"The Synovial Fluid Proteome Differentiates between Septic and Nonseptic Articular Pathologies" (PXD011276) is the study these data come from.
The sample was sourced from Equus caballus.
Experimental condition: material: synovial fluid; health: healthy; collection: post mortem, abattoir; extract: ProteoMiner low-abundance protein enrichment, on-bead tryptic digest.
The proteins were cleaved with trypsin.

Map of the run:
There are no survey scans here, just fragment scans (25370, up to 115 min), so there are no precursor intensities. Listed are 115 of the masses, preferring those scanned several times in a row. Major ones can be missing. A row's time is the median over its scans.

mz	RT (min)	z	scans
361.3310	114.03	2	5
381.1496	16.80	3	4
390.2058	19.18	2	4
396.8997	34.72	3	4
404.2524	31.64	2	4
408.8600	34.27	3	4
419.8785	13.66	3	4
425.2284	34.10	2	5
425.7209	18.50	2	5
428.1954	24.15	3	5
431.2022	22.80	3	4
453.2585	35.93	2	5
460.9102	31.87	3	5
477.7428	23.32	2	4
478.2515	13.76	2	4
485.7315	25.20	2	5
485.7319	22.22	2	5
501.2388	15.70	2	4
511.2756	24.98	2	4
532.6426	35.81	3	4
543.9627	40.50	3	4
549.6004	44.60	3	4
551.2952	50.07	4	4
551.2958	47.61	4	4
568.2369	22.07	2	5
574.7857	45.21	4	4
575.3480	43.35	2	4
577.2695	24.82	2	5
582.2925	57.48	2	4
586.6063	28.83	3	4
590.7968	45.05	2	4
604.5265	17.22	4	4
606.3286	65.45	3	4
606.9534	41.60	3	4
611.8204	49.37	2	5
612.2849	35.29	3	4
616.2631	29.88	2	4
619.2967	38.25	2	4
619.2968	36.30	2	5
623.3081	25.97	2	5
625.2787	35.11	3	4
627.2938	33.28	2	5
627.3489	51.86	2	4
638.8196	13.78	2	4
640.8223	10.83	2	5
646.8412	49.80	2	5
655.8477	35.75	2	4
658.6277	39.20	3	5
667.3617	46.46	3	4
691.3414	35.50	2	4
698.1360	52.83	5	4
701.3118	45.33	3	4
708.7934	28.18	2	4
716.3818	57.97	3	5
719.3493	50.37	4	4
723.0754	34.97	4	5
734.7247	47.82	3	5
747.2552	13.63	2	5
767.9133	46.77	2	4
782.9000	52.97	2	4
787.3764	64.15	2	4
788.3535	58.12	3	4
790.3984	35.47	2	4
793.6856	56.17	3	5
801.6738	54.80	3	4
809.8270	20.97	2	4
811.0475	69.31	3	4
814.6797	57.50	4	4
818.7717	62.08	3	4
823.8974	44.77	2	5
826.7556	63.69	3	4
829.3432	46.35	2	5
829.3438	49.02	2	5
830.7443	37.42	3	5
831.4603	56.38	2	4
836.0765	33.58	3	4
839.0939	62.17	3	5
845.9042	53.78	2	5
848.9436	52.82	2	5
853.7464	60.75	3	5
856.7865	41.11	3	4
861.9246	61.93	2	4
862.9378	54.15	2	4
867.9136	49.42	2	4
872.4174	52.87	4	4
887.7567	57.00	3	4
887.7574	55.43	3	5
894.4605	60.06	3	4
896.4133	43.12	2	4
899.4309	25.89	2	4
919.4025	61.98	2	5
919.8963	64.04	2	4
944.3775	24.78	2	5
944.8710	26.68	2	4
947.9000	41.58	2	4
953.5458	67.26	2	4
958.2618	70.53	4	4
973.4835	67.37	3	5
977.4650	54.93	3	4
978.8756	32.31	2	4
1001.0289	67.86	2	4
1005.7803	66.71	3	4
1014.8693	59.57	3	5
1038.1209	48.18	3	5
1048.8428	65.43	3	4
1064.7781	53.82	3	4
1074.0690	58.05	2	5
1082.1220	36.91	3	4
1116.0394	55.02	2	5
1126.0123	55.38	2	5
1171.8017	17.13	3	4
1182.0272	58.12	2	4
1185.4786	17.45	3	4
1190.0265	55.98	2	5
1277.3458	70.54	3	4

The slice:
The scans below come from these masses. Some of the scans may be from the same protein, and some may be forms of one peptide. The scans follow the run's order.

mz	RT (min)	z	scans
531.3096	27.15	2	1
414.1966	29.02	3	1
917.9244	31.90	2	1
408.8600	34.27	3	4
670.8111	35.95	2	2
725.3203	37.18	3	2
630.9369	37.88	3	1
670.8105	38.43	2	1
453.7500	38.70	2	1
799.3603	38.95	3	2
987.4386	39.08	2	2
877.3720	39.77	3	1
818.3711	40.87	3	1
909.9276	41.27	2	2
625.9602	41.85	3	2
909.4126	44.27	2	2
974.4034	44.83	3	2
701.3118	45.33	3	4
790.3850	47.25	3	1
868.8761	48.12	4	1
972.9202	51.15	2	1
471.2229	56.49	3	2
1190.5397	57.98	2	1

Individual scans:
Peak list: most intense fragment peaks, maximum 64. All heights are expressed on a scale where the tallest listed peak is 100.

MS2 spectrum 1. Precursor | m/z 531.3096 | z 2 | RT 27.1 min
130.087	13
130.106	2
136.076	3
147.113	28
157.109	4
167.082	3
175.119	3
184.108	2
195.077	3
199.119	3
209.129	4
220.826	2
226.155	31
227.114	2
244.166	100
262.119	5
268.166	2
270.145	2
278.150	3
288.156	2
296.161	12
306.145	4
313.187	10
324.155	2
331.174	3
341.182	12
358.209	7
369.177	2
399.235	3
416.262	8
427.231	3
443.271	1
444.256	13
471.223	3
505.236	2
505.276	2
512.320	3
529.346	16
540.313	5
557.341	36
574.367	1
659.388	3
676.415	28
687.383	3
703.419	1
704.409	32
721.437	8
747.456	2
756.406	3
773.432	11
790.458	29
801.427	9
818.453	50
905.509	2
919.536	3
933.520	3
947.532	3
Proposed sequence: RSSLLFNPK - 99%
Fragment assignments:
y1-NH3	130.087
y1	147.113
y2-H2O	226.155
b2-NH3	227.114
y2	244.166
FN internal	262.119
SSL-H2O internal	270.145
SSL internal	288.156
b3	331.174
y3-NH3	341.182
y3	358.209
a4	416.262
b4-NH3	427.231
b4	444.256
y4	505.276
a5	529.346
b5-NH3	540.313
b5	557.341
a6	676.415
b6-NH3	687.383
b6	704.409
a7	790.458
b7-NH3	801.427
b7	818.453
y8	905.509

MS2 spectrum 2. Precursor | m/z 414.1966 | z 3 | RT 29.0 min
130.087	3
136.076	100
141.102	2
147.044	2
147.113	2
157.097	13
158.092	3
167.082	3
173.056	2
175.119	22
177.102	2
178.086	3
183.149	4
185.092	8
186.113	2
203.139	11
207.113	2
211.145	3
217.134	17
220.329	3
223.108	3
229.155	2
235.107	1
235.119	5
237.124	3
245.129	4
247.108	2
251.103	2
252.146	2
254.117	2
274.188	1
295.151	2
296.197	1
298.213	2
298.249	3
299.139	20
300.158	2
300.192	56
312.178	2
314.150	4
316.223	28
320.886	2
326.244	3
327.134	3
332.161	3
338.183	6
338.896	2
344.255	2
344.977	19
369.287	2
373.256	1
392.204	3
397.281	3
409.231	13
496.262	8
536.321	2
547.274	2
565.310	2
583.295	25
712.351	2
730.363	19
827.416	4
Proposed sequence: YYSPFSSPHR - 99%
Fragment assignments:
Imm-Y	136.076
SP-CO internal	157.097
y1-NH3	158.092
SP-H2O internal	167.082
y1	175.119
SP internal	185.092
FS-CO internal	207.113
PF-CO internal	217.134
YS-CO internal	223.108
FS internal	235.107
PH internal	235.119
PF internal	245.129
YS internal	251.103
y2-NH3	295.151
a2	299.139
y2	312.178
SPF-H2O internal	314.150
b2	327.134
SPF internal	332.161
y3-NH3	392.204
y3	409.231
y4	496.262
y5	583.295
y6-H2O	712.351
y6	730.363
y7	827.416

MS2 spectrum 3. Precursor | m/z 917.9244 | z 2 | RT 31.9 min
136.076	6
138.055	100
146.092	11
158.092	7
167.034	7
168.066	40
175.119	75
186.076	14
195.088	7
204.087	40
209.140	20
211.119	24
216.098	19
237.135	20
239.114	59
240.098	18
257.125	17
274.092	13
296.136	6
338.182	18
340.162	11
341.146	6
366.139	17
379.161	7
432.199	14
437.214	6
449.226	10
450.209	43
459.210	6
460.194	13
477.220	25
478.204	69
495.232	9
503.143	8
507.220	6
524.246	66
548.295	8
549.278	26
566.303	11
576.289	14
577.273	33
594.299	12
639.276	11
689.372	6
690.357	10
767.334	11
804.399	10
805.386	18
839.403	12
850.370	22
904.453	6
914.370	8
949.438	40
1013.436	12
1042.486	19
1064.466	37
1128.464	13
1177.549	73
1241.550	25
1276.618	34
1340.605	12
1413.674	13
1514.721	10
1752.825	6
Proposed sequence: QQTHVLDVM[Oxidation]QDSFDR - 99%
Fragment assignments:
y1-NH3	158.092
y1	175.119
HV-CO internal	209.140
HV internal	237.135
b2-H2O	239.114
b2-NH3	240.098
b2	257.125
THV internal	338.182
b3-H2O	340.162
b3-NH3	341.146
y3	437.214
b4-H2O	477.220
b4-NH3	478.204
b4	495.232
y8²⁺	507.220
y4	524.246
a5	566.303
b5-H2O	576.289
b5-NH3	577.273
b5	594.299
y5	639.276
b6-H2O	689.372
b6-NH3	690.357
y6	767.334
b7-H2O	804.399
b7-NH3	805.386
y7-CH4SO	850.370
b8-NH3	904.453
y7	914.370
y8-CH4SO	949.438
y8	1013.436
y9-CH4SO	1064.466
y9	1128.464
y10-CH4SO	1177.549
y10	1241.550
y11-CH4SO	1276.618
y11	1340.605
y12-CH4SO	1413.674
y13-CH4SO	1514.721

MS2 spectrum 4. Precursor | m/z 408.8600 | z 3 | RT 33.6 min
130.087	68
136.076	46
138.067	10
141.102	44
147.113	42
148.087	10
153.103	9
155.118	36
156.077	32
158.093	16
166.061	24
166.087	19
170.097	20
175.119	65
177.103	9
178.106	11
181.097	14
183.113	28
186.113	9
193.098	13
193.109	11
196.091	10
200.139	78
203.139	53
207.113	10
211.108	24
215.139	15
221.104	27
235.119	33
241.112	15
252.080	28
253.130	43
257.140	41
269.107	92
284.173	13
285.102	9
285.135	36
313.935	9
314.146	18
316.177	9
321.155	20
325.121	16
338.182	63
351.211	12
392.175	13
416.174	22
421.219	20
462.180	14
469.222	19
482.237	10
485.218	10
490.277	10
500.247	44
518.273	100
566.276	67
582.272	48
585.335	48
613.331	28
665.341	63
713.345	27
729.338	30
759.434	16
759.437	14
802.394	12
Proposed sequence: NIM[Oxidation]HFPMYR - 85%; or NIMHFPM[Oxidation]YR - 15%
The site of the modification is ambiguous.
Fragment assignments for the first candidate:
Imm-Y	136.076
y1-NH3	158.093
y1	175.119
a2	200.139
b2-NH3	211.108
y2-NH3	321.155
y2	338.182
y3	469.222
y4	566.276
y5	713.345

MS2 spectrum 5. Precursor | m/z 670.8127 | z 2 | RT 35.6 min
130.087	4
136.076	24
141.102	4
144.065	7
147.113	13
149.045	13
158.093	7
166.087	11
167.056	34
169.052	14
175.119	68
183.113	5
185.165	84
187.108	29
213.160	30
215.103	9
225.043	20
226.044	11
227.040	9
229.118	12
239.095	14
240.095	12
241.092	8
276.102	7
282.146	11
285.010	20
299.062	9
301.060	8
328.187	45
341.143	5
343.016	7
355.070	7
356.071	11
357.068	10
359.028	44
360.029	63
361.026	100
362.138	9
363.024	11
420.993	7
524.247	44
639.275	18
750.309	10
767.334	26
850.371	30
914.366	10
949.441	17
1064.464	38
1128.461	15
Relative to scan 3, this peptide measures about 494.22 Da lighter. Shared peaks include that scan's y1, y4, y5, y6, y7 and y9.
Proposed sequence: VLDVM[Oxidation]QDSFDR - 99%
Fragment assignments:
y1-NH3	158.093
y1	175.119
a2	185.165
b2	213.160
b3	328.187
DVM[Oxidation] internal	362.138
y4	524.247
y5	639.275
y6-NH3	750.309
y6	767.334
y7-CH4SO	850.371
y7	914.366
y8-CH4SO	949.441
y9-CH4SO	1064.464
y9	1128.461

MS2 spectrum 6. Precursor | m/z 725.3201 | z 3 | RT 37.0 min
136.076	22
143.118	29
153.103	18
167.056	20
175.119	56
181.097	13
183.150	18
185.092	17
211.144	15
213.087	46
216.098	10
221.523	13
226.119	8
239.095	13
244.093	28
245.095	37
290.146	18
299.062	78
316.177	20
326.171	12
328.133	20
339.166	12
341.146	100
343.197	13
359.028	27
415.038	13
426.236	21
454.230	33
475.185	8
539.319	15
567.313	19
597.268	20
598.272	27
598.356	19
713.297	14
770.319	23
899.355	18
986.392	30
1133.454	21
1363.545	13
Proposed sequence: LPDQLPM[Oxidation]TEFSEGDNH[Carbamidomethyl]DR - 55%; or LPDQLP[Oxidation]MTEFSEGDNH[Carbamidomethyl]DR - 15%
The site of the modification is ambiguous.
Fragment assignments for the first candidate:
y1	175.119
a2	183.150
b2	211.144
y2	290.146
b3	326.171
PDQ internal	341.146
a4	426.236
b4	454.230
PM[Oxidation]TE internal	475.185
a5	539.319
b5	567.313
y4	598.272
y5	713.297
y6	770.319
y7	899.355
y8	986.392
y9	1133.454
y11	1363.545

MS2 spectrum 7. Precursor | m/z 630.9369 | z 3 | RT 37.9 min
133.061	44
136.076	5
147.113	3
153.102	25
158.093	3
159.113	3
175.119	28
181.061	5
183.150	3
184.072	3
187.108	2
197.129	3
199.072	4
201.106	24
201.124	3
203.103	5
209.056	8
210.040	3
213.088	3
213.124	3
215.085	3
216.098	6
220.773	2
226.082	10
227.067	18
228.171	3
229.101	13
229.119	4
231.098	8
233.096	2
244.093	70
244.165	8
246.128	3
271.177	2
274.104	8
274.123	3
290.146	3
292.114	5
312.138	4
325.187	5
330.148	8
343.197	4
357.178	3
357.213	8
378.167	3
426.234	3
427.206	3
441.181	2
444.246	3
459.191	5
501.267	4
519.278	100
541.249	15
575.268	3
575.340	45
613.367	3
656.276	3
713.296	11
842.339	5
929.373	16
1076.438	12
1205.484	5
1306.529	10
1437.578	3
Proposed sequence: DQLPMTEFSEGDNHDR - 99%
Fragment assignments:
y1-NH3	158.093
y1	175.119
a2	216.098
b2-H2O	226.082
b2-NH3	227.067
b2	244.093
SEG internal	274.104
y2	290.146
PMT-H2O internal	312.138
PMT internal	330.148
b3	357.178
TEF internal	378.167
y3	427.206
PMTE internal	459.191
y4	541.249
y5	656.276
y6	713.296
y7	842.339
y8	929.373
y9	1076.438
y10	1205.484
y11	1306.529
y12	1437.578

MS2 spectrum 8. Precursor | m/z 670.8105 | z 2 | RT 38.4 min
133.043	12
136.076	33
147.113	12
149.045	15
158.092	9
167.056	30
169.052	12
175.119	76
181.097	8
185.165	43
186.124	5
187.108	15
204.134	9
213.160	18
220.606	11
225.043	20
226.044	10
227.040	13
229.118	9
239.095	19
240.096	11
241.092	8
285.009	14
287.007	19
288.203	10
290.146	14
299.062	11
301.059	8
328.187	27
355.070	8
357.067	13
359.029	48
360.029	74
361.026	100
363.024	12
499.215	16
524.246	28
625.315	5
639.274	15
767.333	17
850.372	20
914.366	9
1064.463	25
The same precursor as scan 5, but 3 min later. Shared peaks include that scan's b2, b3, y1, y4, y5, y6 and y7.
Proposed sequence: VLDVM[Oxidation]QDSFDR - 99%
Fragment assignments:
y1-NH3	158.092
y1	175.119
a2	185.165
b2	213.160
y2	290.146
b3	328.187
y4	524.246
y5	639.274
y6	767.333
y7-CH4SO	850.372
y7	914.366
y9-CH4SO	1064.463

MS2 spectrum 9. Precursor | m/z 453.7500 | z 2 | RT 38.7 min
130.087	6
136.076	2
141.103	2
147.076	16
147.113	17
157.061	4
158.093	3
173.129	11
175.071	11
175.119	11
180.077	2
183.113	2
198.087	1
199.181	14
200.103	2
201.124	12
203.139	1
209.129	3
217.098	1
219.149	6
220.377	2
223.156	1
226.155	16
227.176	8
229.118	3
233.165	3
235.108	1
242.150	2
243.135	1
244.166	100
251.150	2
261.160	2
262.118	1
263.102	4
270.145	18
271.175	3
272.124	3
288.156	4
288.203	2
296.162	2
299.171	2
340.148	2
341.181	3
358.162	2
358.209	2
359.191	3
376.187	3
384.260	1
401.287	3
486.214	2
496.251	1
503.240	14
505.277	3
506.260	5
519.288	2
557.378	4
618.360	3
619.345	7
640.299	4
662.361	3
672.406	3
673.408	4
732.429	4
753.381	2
Proposed sequence: SSLLFN[Deamidated]PK - 98%
Fragment assignments:
y1-NH3	130.087
a2	147.076
y1	147.113
b2-H2O	157.061
SL-CO internal	173.129
b2	175.071
SL-H2O internal	183.113
LL-CO internal	199.181
SL internal	201.124
y2-H2O	226.155
LL internal	227.176
LF-CO internal	233.165
FN[Deamidated]-CO internal	235.108
y2	244.166
LF internal	261.160
FN[Deamidated] internal	263.102
b3-H2O	270.145
b3	288.156
y3-H2O	341.181
y6-NH3²⁺	358.209
y3	359.191
LFN[Deamidated] internal	376.187
y4	506.260
y5	619.345
y6	732.429

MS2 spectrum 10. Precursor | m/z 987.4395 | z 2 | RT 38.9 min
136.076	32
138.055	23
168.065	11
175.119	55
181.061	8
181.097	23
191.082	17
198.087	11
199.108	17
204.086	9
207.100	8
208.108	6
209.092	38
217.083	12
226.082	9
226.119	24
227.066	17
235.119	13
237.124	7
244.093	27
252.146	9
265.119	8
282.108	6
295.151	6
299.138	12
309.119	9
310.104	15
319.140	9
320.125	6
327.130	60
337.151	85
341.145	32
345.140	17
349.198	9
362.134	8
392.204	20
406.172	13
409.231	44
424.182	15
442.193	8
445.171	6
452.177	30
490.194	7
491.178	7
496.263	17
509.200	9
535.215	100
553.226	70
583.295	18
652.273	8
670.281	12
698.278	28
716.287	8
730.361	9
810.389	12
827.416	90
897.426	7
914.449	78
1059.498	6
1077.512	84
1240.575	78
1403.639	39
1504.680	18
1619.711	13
Relative to scan 2, this peptide measures about 733.30 Da heavier. Recurring here: that scan's y1, y3, y4, y5, y6 and y7.
Proposed sequence: EPQDTYYYSPFSSPHR - 99%
Fragment assignments:
Imm-Y	136.076
y1	175.119
a2	199.108
b2-H2O	209.092
DT internal	217.083
PQ internal	226.119
PH internal	235.119
TY-CO internal	237.124
QD internal	244.093
TY internal	265.119
y2-NH3	295.151
QDT-H2O internal	327.130
b3-H2O	337.151
PQD internal	341.145
QDT internal	345.140
y3-NH3	392.204
y3	409.231
PQDT internal	442.193
b4-H2O	452.177
YYY internal	490.194
y4	496.263
b5-H2O	553.226
y5	583.295
b6-H2O	716.287
y6	730.361
y7-NH3	810.389
y7	827.416
y8-NH3	897.426
y8	914.449
y9-H2O	1059.498
y9	1077.512
y10	1240.575
y11	1403.639
y12	1504.680
y13	1619.711

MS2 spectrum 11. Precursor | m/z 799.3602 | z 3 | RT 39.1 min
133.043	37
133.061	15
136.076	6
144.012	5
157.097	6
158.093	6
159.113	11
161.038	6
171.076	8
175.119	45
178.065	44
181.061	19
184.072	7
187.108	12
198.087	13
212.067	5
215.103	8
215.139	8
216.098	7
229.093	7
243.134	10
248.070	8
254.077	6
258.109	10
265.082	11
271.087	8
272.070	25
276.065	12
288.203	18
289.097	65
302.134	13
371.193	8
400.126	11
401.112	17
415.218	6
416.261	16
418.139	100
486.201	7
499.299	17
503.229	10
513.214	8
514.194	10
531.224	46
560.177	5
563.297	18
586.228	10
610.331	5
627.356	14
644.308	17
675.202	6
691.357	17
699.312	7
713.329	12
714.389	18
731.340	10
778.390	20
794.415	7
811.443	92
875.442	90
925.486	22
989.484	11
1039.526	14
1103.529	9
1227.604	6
Proposed sequence: C[Carbamidomethyl]QEILSVDC[Carbamidomethyl]STNNPSQM[Oxidation]QLR - 99%
Fragment assignments:
a1	133.043
y1-NH3	158.093
SV-CO internal	159.113
y1	175.119
SV internal	187.108
TN-H2O internal	198.087
VD internal	215.103
EI-CO internal	215.139
TN internal	216.098
NN internal	229.093
EI internal	243.134
C[Carbamidomethyl]S internal	248.070
QE internal	258.109
b2-H2O	271.087
b2-NH3	272.070
DC[Carbamidomethyl] internal	276.065
y2	288.203
b2	289.097
SVD internal	302.134
QEI internal	371.193
b3-H2O	400.126
b3-NH3	401.112
LSVD internal	415.218
y3	416.261
b3	418.139
y4-CH4SO	499.299
a4	503.229
b4-H2O	513.214
b4-NH3	514.194
b4	531.224
y4	563.297
y5-CH4SO	627.356
b5	644.308
y5	691.357
b6-H2O	713.329
y6-CH4SO	714.389
b6	731.340
y6	778.390
y7-CH4SO	811.443
y7	875.442
y8-CH4SO	925.486
y8	989.484
y9-CH4SO	1039.526
y9	1103.529
y11-CH4SO	1227.604

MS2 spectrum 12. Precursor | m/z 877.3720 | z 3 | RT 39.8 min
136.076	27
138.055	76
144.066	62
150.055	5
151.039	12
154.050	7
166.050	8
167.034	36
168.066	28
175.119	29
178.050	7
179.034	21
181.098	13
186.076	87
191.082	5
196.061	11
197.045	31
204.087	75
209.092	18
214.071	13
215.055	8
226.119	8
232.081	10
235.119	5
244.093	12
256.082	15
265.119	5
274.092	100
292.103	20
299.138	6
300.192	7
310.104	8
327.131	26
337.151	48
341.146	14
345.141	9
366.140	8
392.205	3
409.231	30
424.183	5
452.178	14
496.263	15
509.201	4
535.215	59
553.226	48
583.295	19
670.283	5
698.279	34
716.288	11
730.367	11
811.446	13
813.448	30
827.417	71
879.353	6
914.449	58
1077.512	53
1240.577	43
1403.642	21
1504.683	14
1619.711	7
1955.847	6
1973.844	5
Proposed sequence: no peptide assigned

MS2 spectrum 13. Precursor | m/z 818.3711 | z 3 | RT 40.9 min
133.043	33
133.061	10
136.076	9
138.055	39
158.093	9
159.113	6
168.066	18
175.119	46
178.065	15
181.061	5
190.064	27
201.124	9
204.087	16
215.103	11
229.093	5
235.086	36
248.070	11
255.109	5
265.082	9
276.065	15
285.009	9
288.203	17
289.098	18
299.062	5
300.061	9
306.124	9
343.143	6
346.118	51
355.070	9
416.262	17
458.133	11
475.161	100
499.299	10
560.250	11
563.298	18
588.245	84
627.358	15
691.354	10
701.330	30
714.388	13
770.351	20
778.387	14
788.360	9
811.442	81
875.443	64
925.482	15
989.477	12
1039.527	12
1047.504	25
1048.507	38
Relative to scan 11, the neutral mass is about 57.03 Da heavier. The peaks in common include scan 11's y1, y2, y3, y4, y5, y6, y7 and y8. Shifted by that mass: that scan's b3 to 475.161, b4 to 588.245, b5 to 701.330, b6 to 788.360.
Proposed sequence: [Carbamidomethyl]-C[Carbamidomethyl]QEILSVDC[Carbamidomethyl]STNNPSQM[Oxidation]QLR - 75%
Fragment assignments:
Imm-C(cam)	133.043
y1-NH3	158.093
y1	175.119
a1	190.064
LS internal	201.124
VD internal	215.103
NN internal	229.093
C[Carbamidomethyl]S internal	248.070
DC[Carbamidomethyl] internal	276.065
y2	288.203
b2	346.118
y3	416.262
b3-NH3	458.133
b3	475.161
y4-CH4SO	499.299
a4	560.250
y4	563.298
b4	588.245
y5-CH4SO	627.358
y5	691.354
b5	701.330
y6-CH4SO	714.388
b6-H2O	770.351
y6	778.387
b6	788.360
y7-CH4SO	811.442
y7	875.443
y8-CH4SO	925.482
y8	989.477
y9-CH4SO	1039.527

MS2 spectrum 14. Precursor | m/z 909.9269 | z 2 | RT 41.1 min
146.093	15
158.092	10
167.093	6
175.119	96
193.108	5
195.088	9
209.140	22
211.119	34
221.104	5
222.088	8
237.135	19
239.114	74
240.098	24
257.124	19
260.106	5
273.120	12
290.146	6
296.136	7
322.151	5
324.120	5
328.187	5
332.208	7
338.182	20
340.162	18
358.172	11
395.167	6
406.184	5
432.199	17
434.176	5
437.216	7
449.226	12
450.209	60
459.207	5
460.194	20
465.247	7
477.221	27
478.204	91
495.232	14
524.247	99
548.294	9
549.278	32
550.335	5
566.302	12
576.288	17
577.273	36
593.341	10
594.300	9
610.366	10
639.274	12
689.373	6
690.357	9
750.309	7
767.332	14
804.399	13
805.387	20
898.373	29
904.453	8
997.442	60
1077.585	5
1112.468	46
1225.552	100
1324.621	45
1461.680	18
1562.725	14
Against scan 3, this peptide measures about 15.99 Da lighter. The peaks in common include scan 3's b2, b4, b5, y1, y3, y4, y5 and y6. Moved by the same mass: that scan's y7 to 898.373, y8 to 997.442, y9 to 1112.468, y10 to 1225.552, y11 to 1324.621.
Proposed sequence: QQTHVLDVMQDSFDR - 99%
Fragment assignments:
y1-NH3	158.092
y1	175.119
HV-CO internal	209.140
HV internal	237.135
b2-H2O	239.114
b2-NH3	240.098
b2	257.124
MQ internal	260.106
y2-NH3	273.120
y2	290.146
VLD internal	328.187
THV internal	338.182
b3-H2O	340.162
b3	358.172
y3	437.216
HVLD internal	465.247
b4-H2O	477.221
b4-NH3	478.204
b4	495.232
y4	524.247
a5	566.302
b5-H2O	576.288
b5-NH3	577.273
b5	594.300
y5	639.274
b6-H2O	689.373
b6-NH3	690.357
y6-NH3	750.309
y6	767.332
b7-H2O	804.399
b7-NH3	805.387
y7	898.373
b8-NH3	904.453
y8	997.442
y9	1112.468
y10	1225.552
y11	1324.621
y12	1461.680
y13	1562.725

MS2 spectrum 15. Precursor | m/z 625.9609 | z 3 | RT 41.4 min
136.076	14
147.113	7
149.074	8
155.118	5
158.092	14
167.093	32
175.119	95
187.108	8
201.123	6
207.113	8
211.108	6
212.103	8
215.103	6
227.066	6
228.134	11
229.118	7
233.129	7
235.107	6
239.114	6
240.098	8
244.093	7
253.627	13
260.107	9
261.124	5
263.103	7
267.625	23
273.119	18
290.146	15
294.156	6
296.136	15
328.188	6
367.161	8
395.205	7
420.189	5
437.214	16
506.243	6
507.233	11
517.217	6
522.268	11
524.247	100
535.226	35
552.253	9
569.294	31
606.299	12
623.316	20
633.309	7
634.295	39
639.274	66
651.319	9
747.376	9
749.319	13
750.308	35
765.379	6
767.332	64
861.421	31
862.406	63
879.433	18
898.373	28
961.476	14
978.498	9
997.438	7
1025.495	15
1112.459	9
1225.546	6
Relative to scan 14, this peptide measures about 57.02 Da heavier. Recurring here: that scan's y3, y4, y5, y6, y7, y8, y9 and y10. Moved by the same mass: that scan's b4 to 552.253, b5 to 651.319.
Proposed sequence: QQTH[Carbamidomethyl]VLDVMQDSFDR - 70%
Fragment assignments:
y1-NH3	158.092
y1	175.119
DV-CO internal	187.108
LD-CO internal	201.123
SF-CO internal	207.113
DV internal	215.103
LD internal	229.118
SF internal	235.107
b2-H2O	239.114
b2-NH3	240.098
QD internal	244.093
MQ internal	260.107
FD internal	263.103
b4-H2O²⁺	267.625
y2-NH3	273.119
y2	290.146
H[Carbamidomethyl]V internal	294.156
TH[Carbamidomethyl] internal	296.136
VLD internal	328.188
TH[Carbamidomethyl]V internal	395.205
y3-NH3	420.189
y3	437.214
H[Carbamidomethyl]VLD internal	522.268
y4	524.247
b4-NH3	535.226
b4	552.253
b5-H2O	633.309
b5-NH3	634.295
y5	639.274
b5	651.319
b6-NH3	747.376
y6-H2O	749.319
y6-NH3	750.308
y6	767.332
b7-H2O	861.421
b7-NH3	862.406
b7	879.433
y7	898.373
b8-NH3	961.476
b8	978.498
y8	997.438
y9	1112.459
y10	1225.546

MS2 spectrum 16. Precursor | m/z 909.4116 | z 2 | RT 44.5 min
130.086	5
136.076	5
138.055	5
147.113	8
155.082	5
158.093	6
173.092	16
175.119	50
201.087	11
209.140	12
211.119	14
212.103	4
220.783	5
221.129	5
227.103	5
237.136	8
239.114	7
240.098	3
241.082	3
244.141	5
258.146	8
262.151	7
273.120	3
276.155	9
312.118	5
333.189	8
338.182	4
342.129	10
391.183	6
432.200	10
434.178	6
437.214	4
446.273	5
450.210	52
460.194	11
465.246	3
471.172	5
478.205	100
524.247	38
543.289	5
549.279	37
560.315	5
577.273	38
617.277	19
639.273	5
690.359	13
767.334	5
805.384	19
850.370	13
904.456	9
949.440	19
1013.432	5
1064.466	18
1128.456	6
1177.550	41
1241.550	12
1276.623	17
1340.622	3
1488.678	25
Relative to scan 3, the neutral mass is about 17.03 Da lighter. Recurring here: that scan's y3, y4, y5, y6, y8, y9, y10 and y11. Shifted by that mass: scan 3's b2 to 240.098, b4 to 478.205, b5 to 577.273.
Proposed sequence: [Gln->pyro-Glu]-QQTHVLDVM[Oxidation]QDSFDR - 99%
Fragment assignments:
y1-NH3	158.093
y1	175.119
HV-CO internal	209.140
TH-CO internal	211.119
a2	212.103
HV internal	237.136
TH internal	239.114
b2	240.098
y2-NH3	273.120
THV internal	338.182
y3	437.214
a4	450.210
b4-H2O	460.194
HVLD internal	465.246
b4	478.205
y4	524.247
a5	549.279
b5	577.273
y5	639.273
b6	690.359
y6	767.334
b7	805.384
y7-CH4SO	850.370
b8	904.456
y8-CH4SO	949.440
y8	1013.432
y9-CH4SO	1064.466
y9	1128.456
y10-CH4SO	1177.550
y10	1241.550
y11-CH4SO	1276.623
y11	1340.622

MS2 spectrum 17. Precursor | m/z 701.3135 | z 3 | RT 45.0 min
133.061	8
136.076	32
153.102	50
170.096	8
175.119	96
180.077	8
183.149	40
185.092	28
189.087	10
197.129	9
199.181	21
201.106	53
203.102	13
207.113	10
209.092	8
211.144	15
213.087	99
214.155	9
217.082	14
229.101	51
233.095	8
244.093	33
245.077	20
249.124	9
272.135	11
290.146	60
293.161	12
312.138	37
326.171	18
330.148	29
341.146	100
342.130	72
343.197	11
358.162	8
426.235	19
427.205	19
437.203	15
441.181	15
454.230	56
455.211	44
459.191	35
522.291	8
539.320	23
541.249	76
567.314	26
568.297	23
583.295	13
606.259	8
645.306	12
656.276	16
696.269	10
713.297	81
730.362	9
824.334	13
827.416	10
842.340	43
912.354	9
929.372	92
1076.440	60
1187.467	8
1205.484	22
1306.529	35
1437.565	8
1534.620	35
Proposed sequence: LPDQLPMTEFSEGDNHDR at M+1 - 85%
Fragment assignments:
y1	175.119
a2	183.149
PD-CO internal	185.092
SE-CO internal	189.087
PM-CO internal	201.106
b2	211.144
PD internal	213.087
SE internal	217.082
PM internal	229.101
MT internal	233.095
DQ internal	244.093
y2-H2O	272.135
y2	290.146
PMT-H2O internal	312.138
b3	326.171
PMT internal	330.148
PDQ internal	341.146
a4	426.235
y3	427.205
b4-NH3	437.203
b4	454.230
PMTE internal	459.191
a5	539.320
y4	541.249
b5	567.314
PMTEF internal	606.259
y5	656.276
y6-NH3	696.269
y6	713.297
y7-H2O	824.334
y7	842.340
y8	929.372
y9	1076.440
y10-H2O	1187.467
y10	1205.484
y11	1306.529
y12	1437.565
y13	1534.620

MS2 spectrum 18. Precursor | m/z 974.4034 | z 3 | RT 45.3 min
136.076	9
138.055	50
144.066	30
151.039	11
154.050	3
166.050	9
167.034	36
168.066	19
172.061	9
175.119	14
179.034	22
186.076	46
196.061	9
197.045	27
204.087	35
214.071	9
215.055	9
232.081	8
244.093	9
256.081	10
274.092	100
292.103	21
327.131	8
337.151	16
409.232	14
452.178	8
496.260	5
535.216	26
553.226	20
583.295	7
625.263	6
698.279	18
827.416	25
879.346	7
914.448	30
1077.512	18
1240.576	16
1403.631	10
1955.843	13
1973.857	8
Proposed sequence: EPQDTYYYSPFSSPHR + O-linked sugar of composition HexNAc1Hex1NeuAc2 (+947.323 Da) (site open) - 90%
Fragment assignments:
Imm-Y	136.076
HexNAc fragment	138.055
HexNAc fragment	144.066
HexNAc-2H2O	168.066
y1	175.119
HexNAc-H2O	186.076
HexNAc	204.087
QD internal	244.093
NeuAc-H2O	274.092
NeuAc	292.103
b3-H2O	337.151
y3	409.232
b4-H2O	452.178
y4	496.260
b5-H2O	553.226
y5	583.295
y7	827.416
b7-H2O	879.346
y8	914.448
y9	1077.512
y10	1240.576
y11	1403.631
Y0	1973.857

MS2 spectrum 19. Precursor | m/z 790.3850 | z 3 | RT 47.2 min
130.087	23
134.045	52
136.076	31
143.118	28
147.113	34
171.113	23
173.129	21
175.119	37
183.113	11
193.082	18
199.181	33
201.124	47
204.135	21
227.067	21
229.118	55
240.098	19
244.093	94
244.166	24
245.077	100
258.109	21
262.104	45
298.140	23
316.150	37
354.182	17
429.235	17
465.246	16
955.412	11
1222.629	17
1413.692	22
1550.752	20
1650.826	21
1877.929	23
Proposed sequence: IDSLLENDRQQTHVLDVMQD - 90%
Fragment assignments:
y1	134.045
a2	201.124
b2	229.118
y2-H2O	244.093
y2-NH3	245.077
y2	262.104
b3-H2O	298.140
b3	316.150
b4	429.235
HVLD internal	465.246
b12	1413.692
b13	1550.752
b16	1877.929

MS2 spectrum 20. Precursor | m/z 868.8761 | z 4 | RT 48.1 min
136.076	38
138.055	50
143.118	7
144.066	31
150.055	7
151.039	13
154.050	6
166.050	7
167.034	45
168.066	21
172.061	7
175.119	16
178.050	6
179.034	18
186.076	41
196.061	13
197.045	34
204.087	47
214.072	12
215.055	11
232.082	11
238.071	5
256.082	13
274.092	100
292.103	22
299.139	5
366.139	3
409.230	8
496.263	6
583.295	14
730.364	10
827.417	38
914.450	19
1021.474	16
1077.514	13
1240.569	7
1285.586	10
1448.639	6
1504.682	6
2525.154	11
Proposed sequence: FFTREPQDTYYYSPFSSPHR with O-linked sugar of composition HexNAc1Hex1NeuAc2 (+947.323 Da); the site is not settled - 90%
Fragment assignments:
Imm-Y	136.076
HexNAc fragment	138.055
HexNAc fragment	144.066
HexNAc-2H2O	168.066
y1	175.119
HexNAc-H2O	186.076
HexNAc	204.087
NeuAc-H2O	274.092
NeuAc	292.103
HexHexNAc	366.139
y3	409.230
y4	496.263
y5	583.295
y6	730.364
y7	827.417
y8	914.450
b8	1021.474
y9	1077.514
y10	1240.569
b10	1285.586
b11	1448.639
y12	1504.682
Y0	2525.154

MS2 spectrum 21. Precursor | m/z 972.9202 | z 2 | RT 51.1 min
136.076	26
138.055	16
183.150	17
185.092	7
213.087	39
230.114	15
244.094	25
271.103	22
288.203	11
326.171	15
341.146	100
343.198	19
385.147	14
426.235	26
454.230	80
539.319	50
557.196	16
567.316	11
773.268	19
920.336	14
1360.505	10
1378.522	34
Proposed sequence: LPDQLPMTEFSEGDNHD - 99%
Fragment assignments:
a2	183.150
PD-CO internal	185.092
PD internal	213.087
DQ internal	244.094
y2	271.103
b3	326.171
PDQ internal	341.146
y3	385.147
a4	426.235
b4	454.230
a5	539.319
y5	557.196
b5	567.316
y7	773.268
y8	920.336
y12-H2O	1360.505
y12	1378.522

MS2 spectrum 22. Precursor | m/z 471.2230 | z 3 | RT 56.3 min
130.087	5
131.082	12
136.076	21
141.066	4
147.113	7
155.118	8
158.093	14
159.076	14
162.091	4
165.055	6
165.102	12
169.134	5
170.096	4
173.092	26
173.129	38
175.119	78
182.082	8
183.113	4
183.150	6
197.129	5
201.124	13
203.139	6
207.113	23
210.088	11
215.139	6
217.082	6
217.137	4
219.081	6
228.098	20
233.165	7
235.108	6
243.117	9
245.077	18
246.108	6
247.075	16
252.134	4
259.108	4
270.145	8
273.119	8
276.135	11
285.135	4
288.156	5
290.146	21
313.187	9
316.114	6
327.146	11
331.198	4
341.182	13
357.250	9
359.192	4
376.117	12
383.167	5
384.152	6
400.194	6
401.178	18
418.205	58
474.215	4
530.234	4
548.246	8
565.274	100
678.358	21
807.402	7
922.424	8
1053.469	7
Proposed sequence: ASSIMDELFQDR - 99%
Fragment assignments:
a2	131.082
b2-H2O	141.066
y1-NH3	158.093
b2	159.076
SI-CO internal	173.129
y1	175.119
SI-H2O internal	183.113
SI internal	201.124
DE-CO internal	217.082
MD-CO internal	219.081
b3-H2O	228.098
DE internal	245.077
b3	246.108
MD internal	247.075
SSI-H2O internal	270.145
y2-NH3	273.119
FQ internal	276.135
SSI internal	288.156
y2	290.146
a4	331.198
b4-H2O	341.182
b4	359.192
MDE internal	376.117
y3-H2O	400.194
y3-NH3	401.178
y3	418.205
y4-NH3	548.246
y4	565.274
y5	678.358
y6	807.402
y7	922.424
y8	1053.469

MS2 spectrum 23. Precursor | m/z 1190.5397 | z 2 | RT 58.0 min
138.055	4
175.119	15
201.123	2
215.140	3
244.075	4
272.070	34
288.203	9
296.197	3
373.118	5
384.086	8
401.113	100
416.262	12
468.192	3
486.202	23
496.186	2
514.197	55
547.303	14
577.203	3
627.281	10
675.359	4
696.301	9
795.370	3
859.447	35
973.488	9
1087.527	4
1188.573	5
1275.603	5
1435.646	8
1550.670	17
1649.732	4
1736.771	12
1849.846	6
Against scan 11, the neutral mass is about 15.99 Da lighter. The peaks in common include scan 11's y1, y2 and y3. Moved by the same mass: that scan's y4 to 547.303, y5 to 675.359, y7 to 859.447, y8 to 973.488, y9 to 1087.527.
Proposed sequence: C[Carbamidomethyl]QEILSVDC[Carbamidomethyl]STNNPSQMQLR - 95%
Fragment assignments:
y1	175.119
LS internal	201.123
b2-NH3	272.070
y2	288.203
b3-NH3	401.113
y3	416.262
b4-NH3	514.197
y4	547.303
b5-NH3	627.281
y5	675.359
y7	859.447
y8	973.488
y9	1087.527
y10	1188.573
y11	1275.603
y12	1435.646
y13	1550.670
y14	1649.732
y15	1736.771
y16	1849.846

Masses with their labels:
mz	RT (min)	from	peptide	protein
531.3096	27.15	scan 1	RSSLLFNPK	CLU
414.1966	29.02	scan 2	YYSPFSSPHR	CLU
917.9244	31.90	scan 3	QQTHVLDVM[Oxidation]QDSFDR	CLU
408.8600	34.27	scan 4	NIM[Oxidation]HFPMYR (site uncertain)	CLU
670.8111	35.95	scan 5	VLDVM[Oxidation]QDSFDR	CLU
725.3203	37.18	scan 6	LPDQLPM[Oxidation]TEFSEGDNH[Carbamidomethyl]DR (uncertain)	CLU, if the peptide is right
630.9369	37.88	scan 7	DQLPMTEFSEGDNHDR	CLU
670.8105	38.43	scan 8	VLDVM[Oxidation]QDSFDR	CLU
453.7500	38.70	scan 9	SSLLFN[Deamidated]PK	CLU
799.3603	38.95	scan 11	C[Carbamidomethyl]QEILSVDC[Carbamidomethyl]STNNPSQM[Oxidation]QLR	CLU
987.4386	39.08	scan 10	EPQDTYYYSPFSSPHR	CLU
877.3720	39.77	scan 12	no label	-
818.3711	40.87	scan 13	[Carbamidomethyl]-C[Carbamidomethyl]QEILSVDC[Carbamidomethyl]STNNPSQM[Oxidation]QLR (uncertain)	CLU, if the peptide is right
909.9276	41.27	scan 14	QQTHVLDVMQDSFDR	CLU
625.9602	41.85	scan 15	QQTH[Carbamidomethyl]VLDVMQDSFDR (uncertain)	CLU, if the peptide is right
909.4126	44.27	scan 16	[Gln->pyro-Glu]-QQTHVLDVM[Oxidation]QDSFDR	CLU
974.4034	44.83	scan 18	EPQDTYYYSPFSSPHR with O-linked sugar of composition HexNAc1Hex1NeuAc2 (+947.323 Da) (unlocalised)	CLU
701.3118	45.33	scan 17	LPDQLPMTEFSEGDNHDR at M+1	CLU
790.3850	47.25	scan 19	IDSLLENDRQQTHVLDVMQD	CLU
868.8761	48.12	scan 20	FFTREPQDTYYYSPFSSPHR with O-linked sugar of composition HexNAc1Hex1NeuAc2 (+947.323 Da) (unlocalised)	CLU
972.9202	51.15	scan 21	LPDQLPMTEFSEGDNHD	CLU
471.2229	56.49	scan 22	ASSIMDELFQDR	CLU
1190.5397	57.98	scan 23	C[Carbamidomethyl]QEILSVDC[Carbamidomethyl]STNNPSQMQLR	CLU

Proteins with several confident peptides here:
- Scans 1, 2, 3, 4, 5, 7, 8, 9, 10, 11, 14, 16, 17, 18, 19, 20, 21, 22 and 23: 14 peptides of Clusterin (CLU, Q29482). These scans cover residues 158-222, 228-236, 265-282 and 305-324 of its 449 residues. Scans 6, 13 and 15 may belong here too.